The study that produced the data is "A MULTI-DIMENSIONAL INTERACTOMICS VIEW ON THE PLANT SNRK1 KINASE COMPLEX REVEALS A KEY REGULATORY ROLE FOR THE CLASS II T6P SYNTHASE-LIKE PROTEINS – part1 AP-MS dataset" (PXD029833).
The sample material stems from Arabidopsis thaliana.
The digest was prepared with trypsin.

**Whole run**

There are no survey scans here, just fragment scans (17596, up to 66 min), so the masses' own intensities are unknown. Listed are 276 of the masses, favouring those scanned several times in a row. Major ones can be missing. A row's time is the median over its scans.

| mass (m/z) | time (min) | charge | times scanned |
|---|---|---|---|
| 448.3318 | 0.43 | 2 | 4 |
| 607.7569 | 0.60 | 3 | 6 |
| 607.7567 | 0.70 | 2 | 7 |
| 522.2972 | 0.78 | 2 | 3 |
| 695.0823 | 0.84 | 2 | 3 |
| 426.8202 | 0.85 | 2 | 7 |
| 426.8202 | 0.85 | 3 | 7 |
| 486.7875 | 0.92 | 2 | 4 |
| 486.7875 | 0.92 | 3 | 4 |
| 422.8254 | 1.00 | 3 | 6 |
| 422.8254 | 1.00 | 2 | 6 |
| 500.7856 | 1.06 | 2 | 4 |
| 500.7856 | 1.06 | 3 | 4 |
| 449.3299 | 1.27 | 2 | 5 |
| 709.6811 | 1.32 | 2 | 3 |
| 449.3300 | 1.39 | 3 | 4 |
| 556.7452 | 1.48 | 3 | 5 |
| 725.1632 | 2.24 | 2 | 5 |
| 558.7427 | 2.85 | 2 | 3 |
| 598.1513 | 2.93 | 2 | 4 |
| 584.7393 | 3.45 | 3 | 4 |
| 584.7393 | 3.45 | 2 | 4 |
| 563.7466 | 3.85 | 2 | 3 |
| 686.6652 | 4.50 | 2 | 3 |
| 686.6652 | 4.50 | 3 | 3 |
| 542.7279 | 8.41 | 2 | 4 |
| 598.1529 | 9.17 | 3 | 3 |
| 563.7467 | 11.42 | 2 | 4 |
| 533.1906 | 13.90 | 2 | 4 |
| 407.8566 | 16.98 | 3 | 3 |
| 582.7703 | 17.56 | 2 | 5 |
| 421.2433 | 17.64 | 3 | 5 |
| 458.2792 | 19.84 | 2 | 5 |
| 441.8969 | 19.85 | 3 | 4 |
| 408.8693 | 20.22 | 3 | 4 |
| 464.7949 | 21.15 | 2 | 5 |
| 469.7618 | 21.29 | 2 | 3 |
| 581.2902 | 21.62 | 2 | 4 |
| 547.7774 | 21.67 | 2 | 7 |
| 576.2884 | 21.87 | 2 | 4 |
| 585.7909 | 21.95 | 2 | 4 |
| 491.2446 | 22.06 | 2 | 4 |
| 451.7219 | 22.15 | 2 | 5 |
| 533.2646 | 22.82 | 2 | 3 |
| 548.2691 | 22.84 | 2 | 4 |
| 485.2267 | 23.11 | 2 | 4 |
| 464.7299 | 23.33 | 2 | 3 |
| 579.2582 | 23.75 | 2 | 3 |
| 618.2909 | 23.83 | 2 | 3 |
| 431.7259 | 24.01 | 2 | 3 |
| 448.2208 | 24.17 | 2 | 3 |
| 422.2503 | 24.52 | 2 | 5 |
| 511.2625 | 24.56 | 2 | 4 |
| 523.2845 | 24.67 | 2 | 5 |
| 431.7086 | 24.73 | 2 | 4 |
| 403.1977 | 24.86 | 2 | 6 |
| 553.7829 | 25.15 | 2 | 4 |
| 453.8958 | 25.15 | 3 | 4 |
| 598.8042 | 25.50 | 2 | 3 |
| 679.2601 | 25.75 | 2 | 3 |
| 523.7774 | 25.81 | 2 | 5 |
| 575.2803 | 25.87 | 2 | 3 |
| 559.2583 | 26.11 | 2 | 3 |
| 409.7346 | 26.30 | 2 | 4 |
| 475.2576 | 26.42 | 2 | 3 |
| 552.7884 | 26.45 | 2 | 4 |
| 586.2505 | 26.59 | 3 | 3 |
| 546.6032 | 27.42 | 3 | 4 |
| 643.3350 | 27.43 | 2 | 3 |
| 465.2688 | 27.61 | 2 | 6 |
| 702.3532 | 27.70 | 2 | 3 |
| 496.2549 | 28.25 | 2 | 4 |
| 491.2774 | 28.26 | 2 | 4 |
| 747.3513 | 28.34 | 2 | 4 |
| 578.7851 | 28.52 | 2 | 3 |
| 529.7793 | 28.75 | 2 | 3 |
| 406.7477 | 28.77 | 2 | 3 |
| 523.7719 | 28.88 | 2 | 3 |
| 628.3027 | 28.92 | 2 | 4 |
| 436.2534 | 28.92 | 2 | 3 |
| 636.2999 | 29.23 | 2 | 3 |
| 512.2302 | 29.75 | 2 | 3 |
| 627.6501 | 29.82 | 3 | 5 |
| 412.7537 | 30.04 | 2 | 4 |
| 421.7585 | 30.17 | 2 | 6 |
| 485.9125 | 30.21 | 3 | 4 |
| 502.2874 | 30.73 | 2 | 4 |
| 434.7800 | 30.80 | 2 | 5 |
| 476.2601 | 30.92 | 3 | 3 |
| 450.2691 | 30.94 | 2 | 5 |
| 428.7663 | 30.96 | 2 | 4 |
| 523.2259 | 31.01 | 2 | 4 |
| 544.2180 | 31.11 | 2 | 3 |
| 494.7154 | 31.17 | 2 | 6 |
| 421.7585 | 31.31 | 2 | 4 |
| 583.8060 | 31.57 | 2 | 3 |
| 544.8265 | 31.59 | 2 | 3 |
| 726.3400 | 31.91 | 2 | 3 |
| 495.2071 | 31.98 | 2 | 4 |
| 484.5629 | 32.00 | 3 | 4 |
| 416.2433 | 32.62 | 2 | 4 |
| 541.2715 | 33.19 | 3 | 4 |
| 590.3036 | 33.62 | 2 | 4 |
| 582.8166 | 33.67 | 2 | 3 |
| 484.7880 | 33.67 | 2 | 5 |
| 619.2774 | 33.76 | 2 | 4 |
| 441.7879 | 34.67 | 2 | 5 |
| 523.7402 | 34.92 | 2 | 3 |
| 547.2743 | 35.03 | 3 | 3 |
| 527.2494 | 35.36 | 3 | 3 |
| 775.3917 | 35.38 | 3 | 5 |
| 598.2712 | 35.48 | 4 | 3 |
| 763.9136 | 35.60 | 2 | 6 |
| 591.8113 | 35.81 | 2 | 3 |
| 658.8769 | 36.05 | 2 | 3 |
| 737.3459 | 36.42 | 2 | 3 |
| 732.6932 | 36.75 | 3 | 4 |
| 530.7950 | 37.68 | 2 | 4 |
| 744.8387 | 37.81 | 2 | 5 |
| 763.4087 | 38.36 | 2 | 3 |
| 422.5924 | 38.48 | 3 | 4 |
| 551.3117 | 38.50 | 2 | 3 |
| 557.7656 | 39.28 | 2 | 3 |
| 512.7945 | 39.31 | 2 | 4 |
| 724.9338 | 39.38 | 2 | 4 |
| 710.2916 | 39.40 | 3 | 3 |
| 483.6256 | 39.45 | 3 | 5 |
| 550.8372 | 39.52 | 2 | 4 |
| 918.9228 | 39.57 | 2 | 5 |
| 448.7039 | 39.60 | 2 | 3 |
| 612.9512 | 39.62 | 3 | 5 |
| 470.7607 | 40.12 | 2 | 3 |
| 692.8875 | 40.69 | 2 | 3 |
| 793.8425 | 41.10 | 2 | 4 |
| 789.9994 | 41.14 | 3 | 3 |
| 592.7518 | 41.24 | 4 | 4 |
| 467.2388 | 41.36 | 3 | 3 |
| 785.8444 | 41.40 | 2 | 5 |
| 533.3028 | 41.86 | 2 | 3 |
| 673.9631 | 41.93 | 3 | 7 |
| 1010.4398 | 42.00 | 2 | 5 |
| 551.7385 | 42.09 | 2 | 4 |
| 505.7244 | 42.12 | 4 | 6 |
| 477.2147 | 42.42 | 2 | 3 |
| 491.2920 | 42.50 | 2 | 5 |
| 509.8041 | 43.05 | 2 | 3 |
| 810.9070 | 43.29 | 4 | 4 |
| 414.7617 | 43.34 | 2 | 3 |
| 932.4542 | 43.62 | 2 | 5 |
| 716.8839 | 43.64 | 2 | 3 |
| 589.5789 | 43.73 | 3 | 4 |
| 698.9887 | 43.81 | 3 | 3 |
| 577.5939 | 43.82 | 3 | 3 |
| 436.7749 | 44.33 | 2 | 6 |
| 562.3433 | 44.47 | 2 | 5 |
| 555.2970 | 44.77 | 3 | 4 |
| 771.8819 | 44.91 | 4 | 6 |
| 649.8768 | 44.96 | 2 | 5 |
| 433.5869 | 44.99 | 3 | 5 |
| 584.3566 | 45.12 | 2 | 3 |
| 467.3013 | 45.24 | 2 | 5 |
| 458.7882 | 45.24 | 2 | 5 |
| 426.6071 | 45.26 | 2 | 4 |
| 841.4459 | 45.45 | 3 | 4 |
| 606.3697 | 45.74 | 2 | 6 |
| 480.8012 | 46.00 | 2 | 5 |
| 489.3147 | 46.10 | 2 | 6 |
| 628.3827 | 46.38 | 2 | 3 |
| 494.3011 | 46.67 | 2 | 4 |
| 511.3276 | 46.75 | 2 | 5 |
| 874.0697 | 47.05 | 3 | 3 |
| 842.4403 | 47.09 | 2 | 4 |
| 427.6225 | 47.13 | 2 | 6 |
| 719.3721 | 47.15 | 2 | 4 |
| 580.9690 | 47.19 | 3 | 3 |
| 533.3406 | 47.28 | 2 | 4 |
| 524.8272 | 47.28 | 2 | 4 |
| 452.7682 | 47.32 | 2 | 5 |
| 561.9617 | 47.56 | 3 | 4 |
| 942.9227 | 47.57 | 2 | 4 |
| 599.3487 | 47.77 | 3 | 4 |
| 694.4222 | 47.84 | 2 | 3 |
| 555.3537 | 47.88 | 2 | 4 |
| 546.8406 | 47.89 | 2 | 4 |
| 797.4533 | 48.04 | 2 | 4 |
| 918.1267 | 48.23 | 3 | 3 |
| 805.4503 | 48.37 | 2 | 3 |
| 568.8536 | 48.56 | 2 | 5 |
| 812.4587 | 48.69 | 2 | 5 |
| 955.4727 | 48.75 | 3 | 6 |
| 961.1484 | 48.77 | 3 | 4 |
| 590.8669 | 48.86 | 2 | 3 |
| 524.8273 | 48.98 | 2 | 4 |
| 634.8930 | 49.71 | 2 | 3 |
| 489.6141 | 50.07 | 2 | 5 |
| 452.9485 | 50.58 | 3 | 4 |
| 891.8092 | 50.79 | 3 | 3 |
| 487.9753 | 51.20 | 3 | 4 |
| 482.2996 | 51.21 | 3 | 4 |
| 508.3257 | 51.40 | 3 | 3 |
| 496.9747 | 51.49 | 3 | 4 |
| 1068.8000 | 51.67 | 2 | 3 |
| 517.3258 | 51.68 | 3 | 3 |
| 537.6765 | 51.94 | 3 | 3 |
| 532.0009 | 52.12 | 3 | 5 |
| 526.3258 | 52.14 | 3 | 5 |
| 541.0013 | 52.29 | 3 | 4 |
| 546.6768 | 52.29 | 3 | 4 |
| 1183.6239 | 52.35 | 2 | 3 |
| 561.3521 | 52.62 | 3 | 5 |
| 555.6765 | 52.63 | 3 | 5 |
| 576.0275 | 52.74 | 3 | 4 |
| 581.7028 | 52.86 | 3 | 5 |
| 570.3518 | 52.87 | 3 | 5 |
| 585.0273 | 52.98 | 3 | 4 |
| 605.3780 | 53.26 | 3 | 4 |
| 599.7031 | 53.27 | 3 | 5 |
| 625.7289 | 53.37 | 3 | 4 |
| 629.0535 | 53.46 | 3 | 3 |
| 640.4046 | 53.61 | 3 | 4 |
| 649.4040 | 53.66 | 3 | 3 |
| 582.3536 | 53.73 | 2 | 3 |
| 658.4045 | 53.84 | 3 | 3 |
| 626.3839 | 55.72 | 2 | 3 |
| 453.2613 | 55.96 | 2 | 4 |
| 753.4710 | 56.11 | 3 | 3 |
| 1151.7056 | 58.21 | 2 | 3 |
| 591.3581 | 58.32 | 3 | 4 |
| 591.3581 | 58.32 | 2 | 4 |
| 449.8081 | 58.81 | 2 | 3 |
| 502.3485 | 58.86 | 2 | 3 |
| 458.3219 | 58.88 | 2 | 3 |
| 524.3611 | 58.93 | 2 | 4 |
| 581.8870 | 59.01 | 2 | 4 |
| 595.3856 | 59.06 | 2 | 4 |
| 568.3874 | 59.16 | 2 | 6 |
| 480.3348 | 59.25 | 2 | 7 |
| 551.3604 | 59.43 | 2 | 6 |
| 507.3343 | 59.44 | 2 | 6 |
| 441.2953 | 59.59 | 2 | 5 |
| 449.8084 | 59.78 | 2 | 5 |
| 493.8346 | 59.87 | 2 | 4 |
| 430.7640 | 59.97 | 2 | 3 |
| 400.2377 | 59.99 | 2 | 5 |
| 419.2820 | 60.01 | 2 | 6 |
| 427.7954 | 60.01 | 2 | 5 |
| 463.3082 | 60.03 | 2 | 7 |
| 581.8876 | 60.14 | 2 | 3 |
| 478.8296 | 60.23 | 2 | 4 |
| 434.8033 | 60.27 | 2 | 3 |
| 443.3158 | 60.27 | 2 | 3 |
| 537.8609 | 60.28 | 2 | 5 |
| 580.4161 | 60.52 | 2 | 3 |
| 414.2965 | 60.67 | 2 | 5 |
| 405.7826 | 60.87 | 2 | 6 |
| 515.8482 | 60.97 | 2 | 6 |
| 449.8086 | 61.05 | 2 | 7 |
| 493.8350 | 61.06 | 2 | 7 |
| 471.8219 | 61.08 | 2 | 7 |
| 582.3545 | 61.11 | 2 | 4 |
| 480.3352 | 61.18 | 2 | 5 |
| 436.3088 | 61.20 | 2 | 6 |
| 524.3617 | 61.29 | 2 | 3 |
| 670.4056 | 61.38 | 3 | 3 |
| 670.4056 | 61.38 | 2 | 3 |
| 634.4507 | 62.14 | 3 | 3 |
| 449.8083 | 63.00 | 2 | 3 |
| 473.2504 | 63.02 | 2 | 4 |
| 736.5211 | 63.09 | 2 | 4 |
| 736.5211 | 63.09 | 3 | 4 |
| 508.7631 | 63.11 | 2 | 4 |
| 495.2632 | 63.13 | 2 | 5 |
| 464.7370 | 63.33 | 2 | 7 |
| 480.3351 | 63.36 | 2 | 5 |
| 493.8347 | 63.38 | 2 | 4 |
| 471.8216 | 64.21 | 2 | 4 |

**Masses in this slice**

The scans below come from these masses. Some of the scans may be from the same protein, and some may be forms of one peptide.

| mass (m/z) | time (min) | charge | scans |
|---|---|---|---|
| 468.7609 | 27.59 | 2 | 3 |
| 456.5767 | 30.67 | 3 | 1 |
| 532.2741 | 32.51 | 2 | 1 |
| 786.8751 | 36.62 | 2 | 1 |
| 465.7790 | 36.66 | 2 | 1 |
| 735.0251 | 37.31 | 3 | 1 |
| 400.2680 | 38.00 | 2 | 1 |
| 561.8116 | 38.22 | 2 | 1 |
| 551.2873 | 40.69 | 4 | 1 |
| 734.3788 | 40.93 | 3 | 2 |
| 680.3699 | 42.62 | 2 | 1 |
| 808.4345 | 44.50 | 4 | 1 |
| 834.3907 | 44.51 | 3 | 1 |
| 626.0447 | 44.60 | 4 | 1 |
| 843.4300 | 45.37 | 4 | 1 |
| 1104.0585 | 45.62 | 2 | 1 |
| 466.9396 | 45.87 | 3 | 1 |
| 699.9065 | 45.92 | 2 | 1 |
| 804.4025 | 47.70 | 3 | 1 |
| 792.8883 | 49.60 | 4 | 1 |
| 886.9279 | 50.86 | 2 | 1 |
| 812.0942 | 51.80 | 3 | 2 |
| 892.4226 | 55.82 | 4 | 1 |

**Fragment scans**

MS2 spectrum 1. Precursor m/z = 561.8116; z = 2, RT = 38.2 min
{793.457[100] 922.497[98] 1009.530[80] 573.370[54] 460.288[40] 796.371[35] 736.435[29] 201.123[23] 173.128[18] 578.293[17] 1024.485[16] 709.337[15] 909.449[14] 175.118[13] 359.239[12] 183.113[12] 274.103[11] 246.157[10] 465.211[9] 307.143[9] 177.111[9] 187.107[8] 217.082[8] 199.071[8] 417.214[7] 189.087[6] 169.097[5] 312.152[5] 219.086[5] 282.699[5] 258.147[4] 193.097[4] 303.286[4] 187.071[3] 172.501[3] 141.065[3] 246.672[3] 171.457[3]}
Matched peaks:
y7	793.457
y8	922.497
y9	1009.530
y5	573.370
y4	460.288
y6	736.435
b2	201.123
a2	173.128
y1	175.118
y3	359.239
b2-H2O	183.113
internal SEG	274.103
y2	246.157
internal SE	217.082
internal SE-H2O	199.071
internal SE-CO	189.087
b3-H2O	312.152
internal EG	187.071
Proposed peptide: LSEGYLTLAR (prob. 99%)
Protein: 26S proteasome non-ATPase regulatory subunit 2 homolog A (RPN1A, Q9SIV2) (or a close relative)

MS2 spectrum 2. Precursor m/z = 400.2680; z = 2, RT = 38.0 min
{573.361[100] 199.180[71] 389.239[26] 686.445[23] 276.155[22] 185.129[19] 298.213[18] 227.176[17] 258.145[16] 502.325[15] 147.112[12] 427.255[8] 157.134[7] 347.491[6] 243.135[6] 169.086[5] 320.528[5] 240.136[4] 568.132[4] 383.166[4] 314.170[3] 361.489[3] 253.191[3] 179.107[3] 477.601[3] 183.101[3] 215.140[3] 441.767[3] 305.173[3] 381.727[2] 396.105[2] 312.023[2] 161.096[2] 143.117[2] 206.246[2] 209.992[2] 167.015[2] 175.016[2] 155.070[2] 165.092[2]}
Matched peaks:
y5	573.361
a2	199.180
y3	389.239
y6	686.445
y2	276.155
internal IA	185.129
b3	298.213
b2	227.176
y2-H2O	258.145
y4	502.325
y1	147.112
internal ALLE	427.255
internal IA-CO	157.134
internal LE	243.135
internal LE-CO	215.140
Proposed peptide: LIALLEK (prob. 98%)
Protein: DEAD-box ATP-dependent RNA helicase 5 (RH5, Q9C551)

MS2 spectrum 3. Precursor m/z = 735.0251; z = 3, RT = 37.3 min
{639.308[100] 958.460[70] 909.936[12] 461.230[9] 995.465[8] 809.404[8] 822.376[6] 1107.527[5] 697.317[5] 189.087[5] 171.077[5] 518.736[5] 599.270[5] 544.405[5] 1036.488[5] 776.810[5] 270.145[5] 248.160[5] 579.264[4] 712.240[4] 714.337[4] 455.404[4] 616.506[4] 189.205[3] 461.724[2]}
Matched peaks:
y18(3+)	639.308
y18(2+)	958.460
y17(2+)	909.936
y8(2+)	461.230
y7	822.376
y10	1107.527
b2	189.087
b2-H2O	171.077
y9(2+)	518.736
internal PAETEA	599.270
y9	1036.488
b3-H2O	270.145
y2	248.160
y5	579.264
Proposed peptide: STVPPAETEAIADVKDSDETK (prob. 90%)
Protein: Is a member of the PF|00364 Biotin-requiring enzymes family (BLP1, Q8VZ68)

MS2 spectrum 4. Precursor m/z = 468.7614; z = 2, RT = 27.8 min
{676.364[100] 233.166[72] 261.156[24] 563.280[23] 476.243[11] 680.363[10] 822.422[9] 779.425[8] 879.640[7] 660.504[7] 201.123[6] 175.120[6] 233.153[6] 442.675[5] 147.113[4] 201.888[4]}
Matched peaks:
b6	676.364
a2	233.166
b2	261.156
y5	563.280
y4	476.243
internal LS	201.123
y1	147.113
Proposed peptide: FILSNTNK (prob. 99%)
Protein: DEAD-box ATP-dependent RNA helicase 5 (RH5, Q9C551)

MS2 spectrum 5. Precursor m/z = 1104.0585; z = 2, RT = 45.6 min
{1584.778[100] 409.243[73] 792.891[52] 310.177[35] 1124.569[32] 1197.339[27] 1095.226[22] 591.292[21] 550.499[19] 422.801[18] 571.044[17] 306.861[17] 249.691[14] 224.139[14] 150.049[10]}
Matched peaks:
y13	1584.778
b4	409.243
y13(2+)	792.891
b3	310.177
y9	1124.569
Proposed peptide: (pyro)-QVVVVDPEAYTYDEEVIKK (prob. 60%)
Protein: DNA-directed RNA polymerases II, IV and V subunit 3 (NRPB3, Q39211) (or a close relative), if the peptide is right

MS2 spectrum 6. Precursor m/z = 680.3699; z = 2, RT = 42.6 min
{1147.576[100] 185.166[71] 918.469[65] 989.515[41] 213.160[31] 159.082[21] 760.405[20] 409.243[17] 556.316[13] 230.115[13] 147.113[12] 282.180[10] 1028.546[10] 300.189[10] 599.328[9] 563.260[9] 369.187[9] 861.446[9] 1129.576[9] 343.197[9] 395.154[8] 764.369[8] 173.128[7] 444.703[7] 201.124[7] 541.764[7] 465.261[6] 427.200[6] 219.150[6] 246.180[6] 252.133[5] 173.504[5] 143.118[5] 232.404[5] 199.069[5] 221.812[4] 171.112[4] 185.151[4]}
Matched peaks:
y11	1147.576
a2	185.166
y8	918.469
y9	989.515
b2	213.160
y6	760.405
y3	409.243
y4	556.316
internal SAA	230.115
y1	147.113
b3-H2O	282.180
b3	300.189
y7	861.446
y11-H2O	1129.576
y2	246.180
Proposed peptide: LVSAAGTGFFYVK (prob. 99%)
Protein: 50S ribosomal protein L33, chloroplastic (AT9943_LOCUS19511, A0A5S9Y5R4)

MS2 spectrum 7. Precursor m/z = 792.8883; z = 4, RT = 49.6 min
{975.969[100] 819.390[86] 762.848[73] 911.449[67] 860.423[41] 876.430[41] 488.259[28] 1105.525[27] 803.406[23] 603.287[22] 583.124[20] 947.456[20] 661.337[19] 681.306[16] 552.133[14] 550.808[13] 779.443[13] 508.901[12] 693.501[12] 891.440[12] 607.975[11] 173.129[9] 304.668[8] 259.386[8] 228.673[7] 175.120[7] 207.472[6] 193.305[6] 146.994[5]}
Matched peaks:
b16(2+)	975.969
b13(2+)	819.390
b12(2+)	762.848
b15(2+)	911.449
y8	860.423
y4	488.259
y11	1105.525
y7	803.406
y5	603.287
y9	947.456
b12(3+)	508.901
b15(3+)	607.975
y1	175.120
Proposed peptide: TMHRQPDHVMQYLLAELGTSGSLDGQQR (prob. 90%)
Protein: Eukaryotic translation initiation factor 2 subunit beta (EIF2B, Q41969)

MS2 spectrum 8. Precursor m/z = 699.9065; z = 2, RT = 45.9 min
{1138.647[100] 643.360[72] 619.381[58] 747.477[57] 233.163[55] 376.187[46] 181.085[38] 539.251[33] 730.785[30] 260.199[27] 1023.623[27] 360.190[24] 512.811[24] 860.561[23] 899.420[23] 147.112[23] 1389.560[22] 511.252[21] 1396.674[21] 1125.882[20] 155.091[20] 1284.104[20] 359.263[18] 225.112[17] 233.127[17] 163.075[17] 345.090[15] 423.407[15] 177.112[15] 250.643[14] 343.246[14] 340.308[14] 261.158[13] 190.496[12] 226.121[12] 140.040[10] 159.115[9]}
Matched peaks:
y9	1138.647
y10(2+)	643.360
y5	619.381
y6	747.477
a2	233.163
b3	376.187
b4	539.251
y2	260.199
y8	1023.623
internal PYV	360.190
y7	860.561
y1	147.112
a4	511.252
y3	359.263
b2	261.158
Proposed peptide: LFDYLKPYVLK (prob. 99%)
Protein: At5g27820 (At5g27820, Q8LDK5)

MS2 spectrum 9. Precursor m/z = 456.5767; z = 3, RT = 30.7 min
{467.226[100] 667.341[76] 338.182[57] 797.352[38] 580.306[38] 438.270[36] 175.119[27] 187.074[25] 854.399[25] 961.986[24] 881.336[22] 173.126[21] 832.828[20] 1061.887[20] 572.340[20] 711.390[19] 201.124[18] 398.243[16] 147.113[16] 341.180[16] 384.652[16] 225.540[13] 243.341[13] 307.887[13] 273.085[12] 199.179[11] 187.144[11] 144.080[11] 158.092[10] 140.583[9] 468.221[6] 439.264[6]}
Matched peaks:
y3	467.226
y5	667.341
y2	338.182
y4	580.306
y1	175.119
internal LS-CO	173.126
b6	572.340
internal LS	201.124
b4-H2O	398.243
y1-NH3	158.092
Proposed peptide: KLSSVGESIEYR (prob. 99%)
Protein: Signal recognition particle 14 kDa protein (SRP14, O04421)

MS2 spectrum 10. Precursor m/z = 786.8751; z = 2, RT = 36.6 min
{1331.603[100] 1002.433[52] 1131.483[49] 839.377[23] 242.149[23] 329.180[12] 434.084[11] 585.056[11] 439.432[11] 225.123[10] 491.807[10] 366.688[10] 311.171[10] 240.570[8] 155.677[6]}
Matched peaks:
y10	1331.603
y7	1002.433
y8	1131.483
y6	839.377
b2	242.149
b3	329.180
b2-NH3	225.123
b3-H2O	311.171
Proposed peptide: IQSLEYYNQQMR (prob. 90%)
Protein: Uncharacterized protein AT4g08720 (At4g08720, Q9LDY3)

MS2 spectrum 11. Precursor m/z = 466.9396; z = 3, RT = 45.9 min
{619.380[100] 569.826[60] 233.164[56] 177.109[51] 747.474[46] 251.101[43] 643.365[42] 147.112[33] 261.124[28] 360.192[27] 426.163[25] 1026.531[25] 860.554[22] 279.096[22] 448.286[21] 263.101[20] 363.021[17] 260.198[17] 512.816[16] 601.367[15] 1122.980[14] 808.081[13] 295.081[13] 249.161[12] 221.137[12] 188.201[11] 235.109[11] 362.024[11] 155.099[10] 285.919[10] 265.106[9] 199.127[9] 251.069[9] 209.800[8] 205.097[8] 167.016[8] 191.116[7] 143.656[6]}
The same neutral mass as scan 8, at another charge and at about the same time. The peaks in common include that scan's y1, y2, y5, y6, y7 and y10(2+).
Matched peaks:
y5	619.380
y9(2+)	569.826
a2	233.164
y6	747.474
internal DY-CO	251.101
y10(2+)	643.365
y1	147.112
internal PY	261.124
internal PYV	360.192
internal FDY	426.163
y7	860.554
internal DY	279.096
internal FD	263.101
y2	260.198
internal FD-CO	235.109
Proposed peptide: LFDYLKPYVLK (prob. 99%)
Protein: At5g27820 (At5g27820, Q8LDK5)

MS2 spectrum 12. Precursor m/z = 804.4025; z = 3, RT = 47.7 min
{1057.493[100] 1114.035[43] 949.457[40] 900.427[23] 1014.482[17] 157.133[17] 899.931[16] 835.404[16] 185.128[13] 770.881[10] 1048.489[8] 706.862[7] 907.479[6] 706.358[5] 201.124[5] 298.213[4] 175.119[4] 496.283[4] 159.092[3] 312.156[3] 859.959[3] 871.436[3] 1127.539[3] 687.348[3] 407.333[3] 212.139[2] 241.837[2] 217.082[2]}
Matched peaks:
y18(2+)	1057.493
y19(2+)	1114.035
y16(2+)	949.457
y15(2+) iso1	900.427
a2	157.133
y15(2+)	899.931
y14(2+)	835.404
b2	185.128
y13(2+)	770.881
y18-H2O(2+)	1048.489
y12(2+) iso1	706.862
y7	907.479
y12(2+)	706.358
internal IS	201.124
b3	298.213
y1	175.119
b5-H2O	496.283
b8	871.436
internal SE	217.082
Proposed peptide: AIISEVEEESSSSRPMIFPFR (prob. 90%)
Protein: Protein BOBBER 1 (BOB1, Q9LV09)

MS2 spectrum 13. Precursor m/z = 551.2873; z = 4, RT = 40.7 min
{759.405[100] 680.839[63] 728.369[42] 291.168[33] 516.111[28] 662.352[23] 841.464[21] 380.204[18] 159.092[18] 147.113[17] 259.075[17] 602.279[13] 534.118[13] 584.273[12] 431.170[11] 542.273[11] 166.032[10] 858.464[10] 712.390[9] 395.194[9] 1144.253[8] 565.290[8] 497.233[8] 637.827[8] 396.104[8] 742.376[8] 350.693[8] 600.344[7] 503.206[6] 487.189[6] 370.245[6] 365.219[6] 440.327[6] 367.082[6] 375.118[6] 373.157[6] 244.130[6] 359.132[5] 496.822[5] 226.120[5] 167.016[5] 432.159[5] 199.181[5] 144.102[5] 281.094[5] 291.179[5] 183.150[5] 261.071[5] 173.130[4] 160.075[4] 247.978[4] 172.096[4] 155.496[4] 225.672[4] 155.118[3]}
Matched peaks:
y7	759.405
y13(2+)	680.839
b6	728.369
y6	662.352
b7	841.464
y7(2+)	380.204
imm(W)	159.092
y1	147.113
y8	858.464
internal PPAE	395.194
y5	565.290
y7-NH3	742.376
b3	370.245
y3	365.219
internal DK	244.130
internal DGW	359.132
Proposed peptide: KLQDGWLSN(deam)GDKVPPAEFAK selected as M+1 (prob. 90%)
Protein: Peptidyl-prolyl cis-trans isomerase (At1g26550, A0A178WE75)

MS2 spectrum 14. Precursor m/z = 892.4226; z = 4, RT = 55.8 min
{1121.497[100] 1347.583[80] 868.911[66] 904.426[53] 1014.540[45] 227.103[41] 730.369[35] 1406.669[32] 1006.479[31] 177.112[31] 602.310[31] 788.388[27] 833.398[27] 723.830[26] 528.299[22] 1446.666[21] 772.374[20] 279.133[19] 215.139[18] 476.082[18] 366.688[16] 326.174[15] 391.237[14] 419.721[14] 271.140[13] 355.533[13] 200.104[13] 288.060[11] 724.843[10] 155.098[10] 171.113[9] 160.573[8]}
Matched peaks:
b9	1121.497
b11	1347.583
y15(2+)	868.911
y16(2+)	904.426
y8	1014.540
internal PE	227.103
b6	730.369
y11	1406.669
b8	1006.479
b5	602.310
y6	788.388
y14(2+)	833.398
b12(2+)	723.830
y4	528.299
b12	1446.666
y3	391.237
internal AAGA	271.140
internal AAG	200.104
internal VA	171.113
Proposed peptide: HFGFIQFEDPEVAEIAAGAMNDYLLMEHMLK (prob. 90%)
Protein: AT5g04600/T32M21_200 (T32M21_200, Q9LZ65)

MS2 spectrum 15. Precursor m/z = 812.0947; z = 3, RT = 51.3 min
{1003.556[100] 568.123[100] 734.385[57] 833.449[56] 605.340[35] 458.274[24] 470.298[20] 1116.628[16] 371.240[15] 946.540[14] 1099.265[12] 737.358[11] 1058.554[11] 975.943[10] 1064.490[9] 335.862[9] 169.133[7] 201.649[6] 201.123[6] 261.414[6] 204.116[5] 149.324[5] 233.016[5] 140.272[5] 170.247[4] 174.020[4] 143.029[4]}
Matched peaks:
y9	1003.556
y6	734.385
y7	833.449
y5	605.340
y4	458.274
b4	470.298
y10	1116.628
y3	371.240
y8	946.540
b10	1058.554
a2	201.123
Proposed peptide: DLKLPVN(deam)GYGMEIGLVEFSPVR (prob. 90%)
Protein: RNA ligase/cyclic nucleotide phosphodiesterase family protein (At5g40190, A0A654G6I9)

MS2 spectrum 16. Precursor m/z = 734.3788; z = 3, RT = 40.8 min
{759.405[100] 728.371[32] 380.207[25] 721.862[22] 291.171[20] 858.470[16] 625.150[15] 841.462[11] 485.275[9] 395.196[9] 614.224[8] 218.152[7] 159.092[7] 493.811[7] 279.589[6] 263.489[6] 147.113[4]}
Matched peaks:
y7	759.405
b6	728.371
y7(2+)	380.207
b13(2+)	721.862
y8	858.470
b7	841.462
b4	485.275
internal PPAE	395.196
y2	218.152
imm(W)	159.092
y1	147.113
Proposed peptide: KLQDGWLSN(deam)GDKVPPAEFAK (prob. 90%)
Protein: Peptidyl-prolyl cis-trans isomerase (At1g26550, A0A178WE75)

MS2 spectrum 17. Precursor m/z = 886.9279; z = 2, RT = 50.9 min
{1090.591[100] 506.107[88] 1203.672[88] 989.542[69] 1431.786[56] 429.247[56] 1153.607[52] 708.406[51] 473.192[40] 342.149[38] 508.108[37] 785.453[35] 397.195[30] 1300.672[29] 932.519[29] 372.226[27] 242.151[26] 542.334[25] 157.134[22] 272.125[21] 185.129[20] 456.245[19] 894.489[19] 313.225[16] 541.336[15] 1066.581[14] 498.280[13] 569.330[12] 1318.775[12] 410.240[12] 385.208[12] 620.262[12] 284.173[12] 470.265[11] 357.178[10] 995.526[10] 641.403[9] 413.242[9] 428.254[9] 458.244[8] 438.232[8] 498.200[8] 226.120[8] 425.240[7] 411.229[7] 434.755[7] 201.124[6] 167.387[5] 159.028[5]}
Matched peaks:
y10	1153.607
y6	708.406
b4	473.192
b3	342.149
y11	1300.672
y7	894.489
y9	1066.581
b5	620.262
y2	284.173
y8	995.526
internal PLDV	425.240
Proposed peptide: (pyro)-QMVMFSATWPLDVHK (prob. 99%)
Protein: DEAD-box ATP-dependent RNA helicase 5 (RH5, Q9C551)
Apparently also in the isolation window: AIGVDILTGFGSVLGPQK (2+, m/z 886.50): b2 185.129, b3 242.151, y3 372.226, y4 429.247, b5 456.245, y5 542.334, b6 569.330, y6 641.403, y8 785.453, y10 989.542, y11 1090.591, y12 1203.672, y14 1431.786

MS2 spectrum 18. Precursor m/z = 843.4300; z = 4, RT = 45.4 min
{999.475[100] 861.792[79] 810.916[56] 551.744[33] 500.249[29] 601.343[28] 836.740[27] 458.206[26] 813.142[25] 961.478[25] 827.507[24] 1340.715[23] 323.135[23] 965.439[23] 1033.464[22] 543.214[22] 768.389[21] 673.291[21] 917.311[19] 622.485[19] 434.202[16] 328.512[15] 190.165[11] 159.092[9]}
Matched peaks: none made
Proposed peptide: no reliable match

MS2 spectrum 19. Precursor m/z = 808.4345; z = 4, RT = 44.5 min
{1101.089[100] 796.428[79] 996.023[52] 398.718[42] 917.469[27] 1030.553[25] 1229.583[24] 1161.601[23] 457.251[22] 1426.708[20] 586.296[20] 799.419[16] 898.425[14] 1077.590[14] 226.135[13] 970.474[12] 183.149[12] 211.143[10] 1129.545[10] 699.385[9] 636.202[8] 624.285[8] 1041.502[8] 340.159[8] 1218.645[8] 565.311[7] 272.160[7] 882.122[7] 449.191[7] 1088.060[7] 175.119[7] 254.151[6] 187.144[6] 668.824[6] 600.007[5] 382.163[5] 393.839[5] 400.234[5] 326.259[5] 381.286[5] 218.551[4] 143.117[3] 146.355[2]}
Matched peaks:
y21(2+)	1101.089
y8	796.428
y19(2+)	996.023
y8(2+)	398.718
b10	917.469
b11	1030.553
b23(2+)	1161.601
y5	457.251
y14	1426.708
y6	586.296
b2-NH3	211.143
y7	699.385
internal PQN	340.159
internal PQNPK	565.311
b22(2+)	1088.060
y1	175.119
y4	400.234
Proposed peptide: KVAASASSSQLPLPQNPKPSADFLPLEGGPAR (prob. 90%)
Protein: AT5g04600/T32M21_200 (T32M21_200, Q9LZ65)

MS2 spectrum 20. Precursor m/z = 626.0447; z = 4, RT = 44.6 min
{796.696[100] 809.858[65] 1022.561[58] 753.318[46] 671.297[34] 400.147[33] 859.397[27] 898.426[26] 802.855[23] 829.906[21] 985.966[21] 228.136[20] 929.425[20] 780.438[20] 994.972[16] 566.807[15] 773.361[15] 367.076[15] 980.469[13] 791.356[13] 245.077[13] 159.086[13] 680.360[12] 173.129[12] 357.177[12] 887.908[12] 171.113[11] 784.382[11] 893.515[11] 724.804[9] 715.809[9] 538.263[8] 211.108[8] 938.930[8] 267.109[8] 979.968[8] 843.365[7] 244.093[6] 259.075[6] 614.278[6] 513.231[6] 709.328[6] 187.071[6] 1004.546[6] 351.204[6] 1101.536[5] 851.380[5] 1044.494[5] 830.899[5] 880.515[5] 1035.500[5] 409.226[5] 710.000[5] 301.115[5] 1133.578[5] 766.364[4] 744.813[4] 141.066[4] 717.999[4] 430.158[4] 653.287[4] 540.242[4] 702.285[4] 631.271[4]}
Matched peaks:
y20(3+)	796.696
b13(2+)	809.858
y6	671.297
y3	400.147
b14(2+)	859.397
y15(2+)	898.426
y14(2+)	829.906
b17-H2O(2+)	985.966
b17(2+)	994.972
y13(2+)	773.361
y9-H2O	980.469
y2-H2O	245.077
b2	171.113
y7	784.382
internal HE	267.109
y16(2+)	979.968
b7	843.365
internal EN	244.093
y5	614.278
y4	513.231
internal GE	187.071
y17(2+)	1044.494
internal GEN	301.115
internal GENE	430.158
y6-H2O	653.287
b13(3+)	540.242
Proposed peptide: LGENEYHLFRDEDVLGTLHED (prob. 99%)
Protein: 10 kDa chaperonin, mitochondrial (CPN10, P34893)

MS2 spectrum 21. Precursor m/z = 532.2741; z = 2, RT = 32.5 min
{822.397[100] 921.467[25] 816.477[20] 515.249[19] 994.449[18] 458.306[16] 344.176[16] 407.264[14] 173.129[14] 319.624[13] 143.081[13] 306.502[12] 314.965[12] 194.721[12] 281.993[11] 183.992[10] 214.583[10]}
Matched peaks:
y8	822.397
y9	921.467
y3	407.264
b2	143.081
Proposed peptide: AAVGGDDAFLK (prob. 90%)
Protein: Transcription initiation factor TFIID subunit 4b (TAF4B, F4K4L7)

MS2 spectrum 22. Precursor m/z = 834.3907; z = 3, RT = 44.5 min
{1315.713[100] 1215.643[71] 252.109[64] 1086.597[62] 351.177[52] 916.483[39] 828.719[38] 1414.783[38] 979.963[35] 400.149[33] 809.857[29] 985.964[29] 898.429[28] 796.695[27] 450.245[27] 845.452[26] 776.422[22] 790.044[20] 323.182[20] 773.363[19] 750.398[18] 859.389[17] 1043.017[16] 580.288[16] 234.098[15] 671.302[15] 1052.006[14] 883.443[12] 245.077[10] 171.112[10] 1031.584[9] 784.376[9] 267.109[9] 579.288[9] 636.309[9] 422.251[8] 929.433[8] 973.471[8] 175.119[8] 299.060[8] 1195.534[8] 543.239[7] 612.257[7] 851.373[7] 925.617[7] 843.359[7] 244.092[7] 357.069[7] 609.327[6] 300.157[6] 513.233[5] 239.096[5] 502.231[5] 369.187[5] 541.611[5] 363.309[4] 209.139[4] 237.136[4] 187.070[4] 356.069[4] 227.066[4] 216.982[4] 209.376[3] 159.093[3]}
The same neutral mass as scan 20, in a different charge state and at about the same time. The peaks in common include that scan's y3, y4, y6, y7, y13(2+), y15(2+), y16(2+) and y20(3+).
Matched peaks:
precursor-NH3(3+)	828.719
y16(2+)	979.963
y3	400.149
b13(2+)	809.857
b17-H2O(2+)	985.964
y15(2+)	898.429
y20(3+)	796.695
y13(2+)	773.363
b14(2+)	859.389
b18-NH3(2+)	1043.017
y6	671.302
y8	883.443
y2-H2O	245.077
b2	171.112
y7	784.376
b5	543.239
b7	843.359
b3	300.157
y4	513.233
Proposed peptide: LGENEYHLFRDEDVLGTLHED (prob. 99%)
Protein: 10 kDa chaperonin, mitochondrial (CPN10, P34893)

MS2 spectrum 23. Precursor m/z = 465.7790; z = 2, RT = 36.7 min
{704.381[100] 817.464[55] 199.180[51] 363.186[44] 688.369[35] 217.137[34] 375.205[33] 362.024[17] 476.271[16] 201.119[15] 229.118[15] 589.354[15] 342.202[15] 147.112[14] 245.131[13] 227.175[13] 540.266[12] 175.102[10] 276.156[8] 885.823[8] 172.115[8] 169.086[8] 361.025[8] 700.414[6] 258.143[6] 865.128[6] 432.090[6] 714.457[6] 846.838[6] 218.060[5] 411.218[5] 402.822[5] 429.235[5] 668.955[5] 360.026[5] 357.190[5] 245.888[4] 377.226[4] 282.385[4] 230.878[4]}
Matched peaks:
y6	704.381
y7	817.464
a2	199.180
y3	363.186
y4	476.271
internal LD	229.118
y5	589.354
b3	342.202
y1	147.112
b2	227.175
y2	276.156
y2-H2O	258.143
internal DIIS	429.235
Proposed peptide: ILDIISEK (prob. 99%)
Protein: Uncharacterized protein AT4g08720 (At4g08720, Q9LDY3)

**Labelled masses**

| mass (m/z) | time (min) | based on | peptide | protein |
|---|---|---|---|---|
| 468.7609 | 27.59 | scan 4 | FILSNTNK | RH5 |
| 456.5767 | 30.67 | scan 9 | KLSSVGESIEYR | SRP14 |
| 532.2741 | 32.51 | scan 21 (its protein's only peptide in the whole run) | AAVGGDDAFLK | TAF4B (rests on one peptide) |
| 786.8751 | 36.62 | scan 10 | IQSLEYYNQQMR | Uncharacterized protein AT4g08720 (Q9LDY3) |
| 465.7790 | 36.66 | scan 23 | ILDIISEK | Uncharacterized protein AT4g08720 (Q9LDY3) |
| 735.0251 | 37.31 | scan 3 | STVPPAETEAIADVKDSDETK | BLP1 |
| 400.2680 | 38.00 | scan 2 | LIALLEK | RH5 |
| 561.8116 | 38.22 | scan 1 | LSEGYLTLAR | RPN1A (or a close relative) |
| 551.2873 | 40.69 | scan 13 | KLQDGWLSN(deam)GDKVPPAEFAK selected as M+1 | Peptidyl-prolyl cis-trans isomerase (A0A178WE75) |
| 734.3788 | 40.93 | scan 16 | KLQDGWLSN(deam)GDKVPPAEFAK | Peptidyl-prolyl cis-trans isomerase (A0A178WE75) |
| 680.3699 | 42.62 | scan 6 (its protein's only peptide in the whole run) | LVSAAGTGFFYVK | 50S ribosomal protein L33, chloroplastic (A0A5S9Y5R4) (rests on one peptide) |
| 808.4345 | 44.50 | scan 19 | KVAASASSSQLPLPQNPKPSADFLPLEGGPAR | AT5g04600/T32M21_200 (Q9LZ65) |
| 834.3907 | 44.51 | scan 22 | LGENEYHLFRDEDVLGTLHED | CPN10 |
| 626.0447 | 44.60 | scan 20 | LGENEYHLFRDEDVLGTLHED | CPN10 |
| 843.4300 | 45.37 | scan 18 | unknown | - |
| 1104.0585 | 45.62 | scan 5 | (pyro)-QVVVVDPEAYTYDEEVIKK (uncertain) | NRPB3 (or a close relative), if the peptide is right |
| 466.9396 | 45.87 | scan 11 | LFDYLKPYVLK | At5g27820 (Q8LDK5) |
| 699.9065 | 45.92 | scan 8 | LFDYLKPYVLK | At5g27820 (Q8LDK5) |
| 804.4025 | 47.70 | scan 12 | AIISEVEEESSSSRPMIFPFR | BOB1 |
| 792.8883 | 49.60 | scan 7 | TMHRQPDHVMQYLLAELGTSGSLDGQQR | EIF2B |
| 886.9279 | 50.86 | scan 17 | (pyro)-QMVMFSATWPLDVHK | RH5 |
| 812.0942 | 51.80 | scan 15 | DLKLPVN(deam)GYGMEIGLVEFSPVR | RNA ligase/cyclic nucleotide phosphodiesterase family protein (A0A654G6I9) |
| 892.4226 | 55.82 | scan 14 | HFGFIQFEDPEVAEIAAGAMNDYLLMEHMLK | AT5g04600/T32M21_200 (Q9LZ65) |

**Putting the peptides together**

- Scans 2, 4 and 17: 3 peptides of DEAD-box ATP-dependent RNA helicase 5 (RH5, Q9C551). These scans cover residues 288-295, 298-312 and 354-360 of its 537 residues.
- Scans 10 and 23: 2 peptides of Uncharacterized protein AT4g08720 (At4g08720, Q9LDY3). These scans cover residues 763-770 and 817-828 of its 848 residues.
- Scans 14 and 19: 2 peptides of AT5g04600/T32M21_200 (T32M21_200, Q9LZ65). These scans cover residues 15-46 and 102-132 of its 222 residues.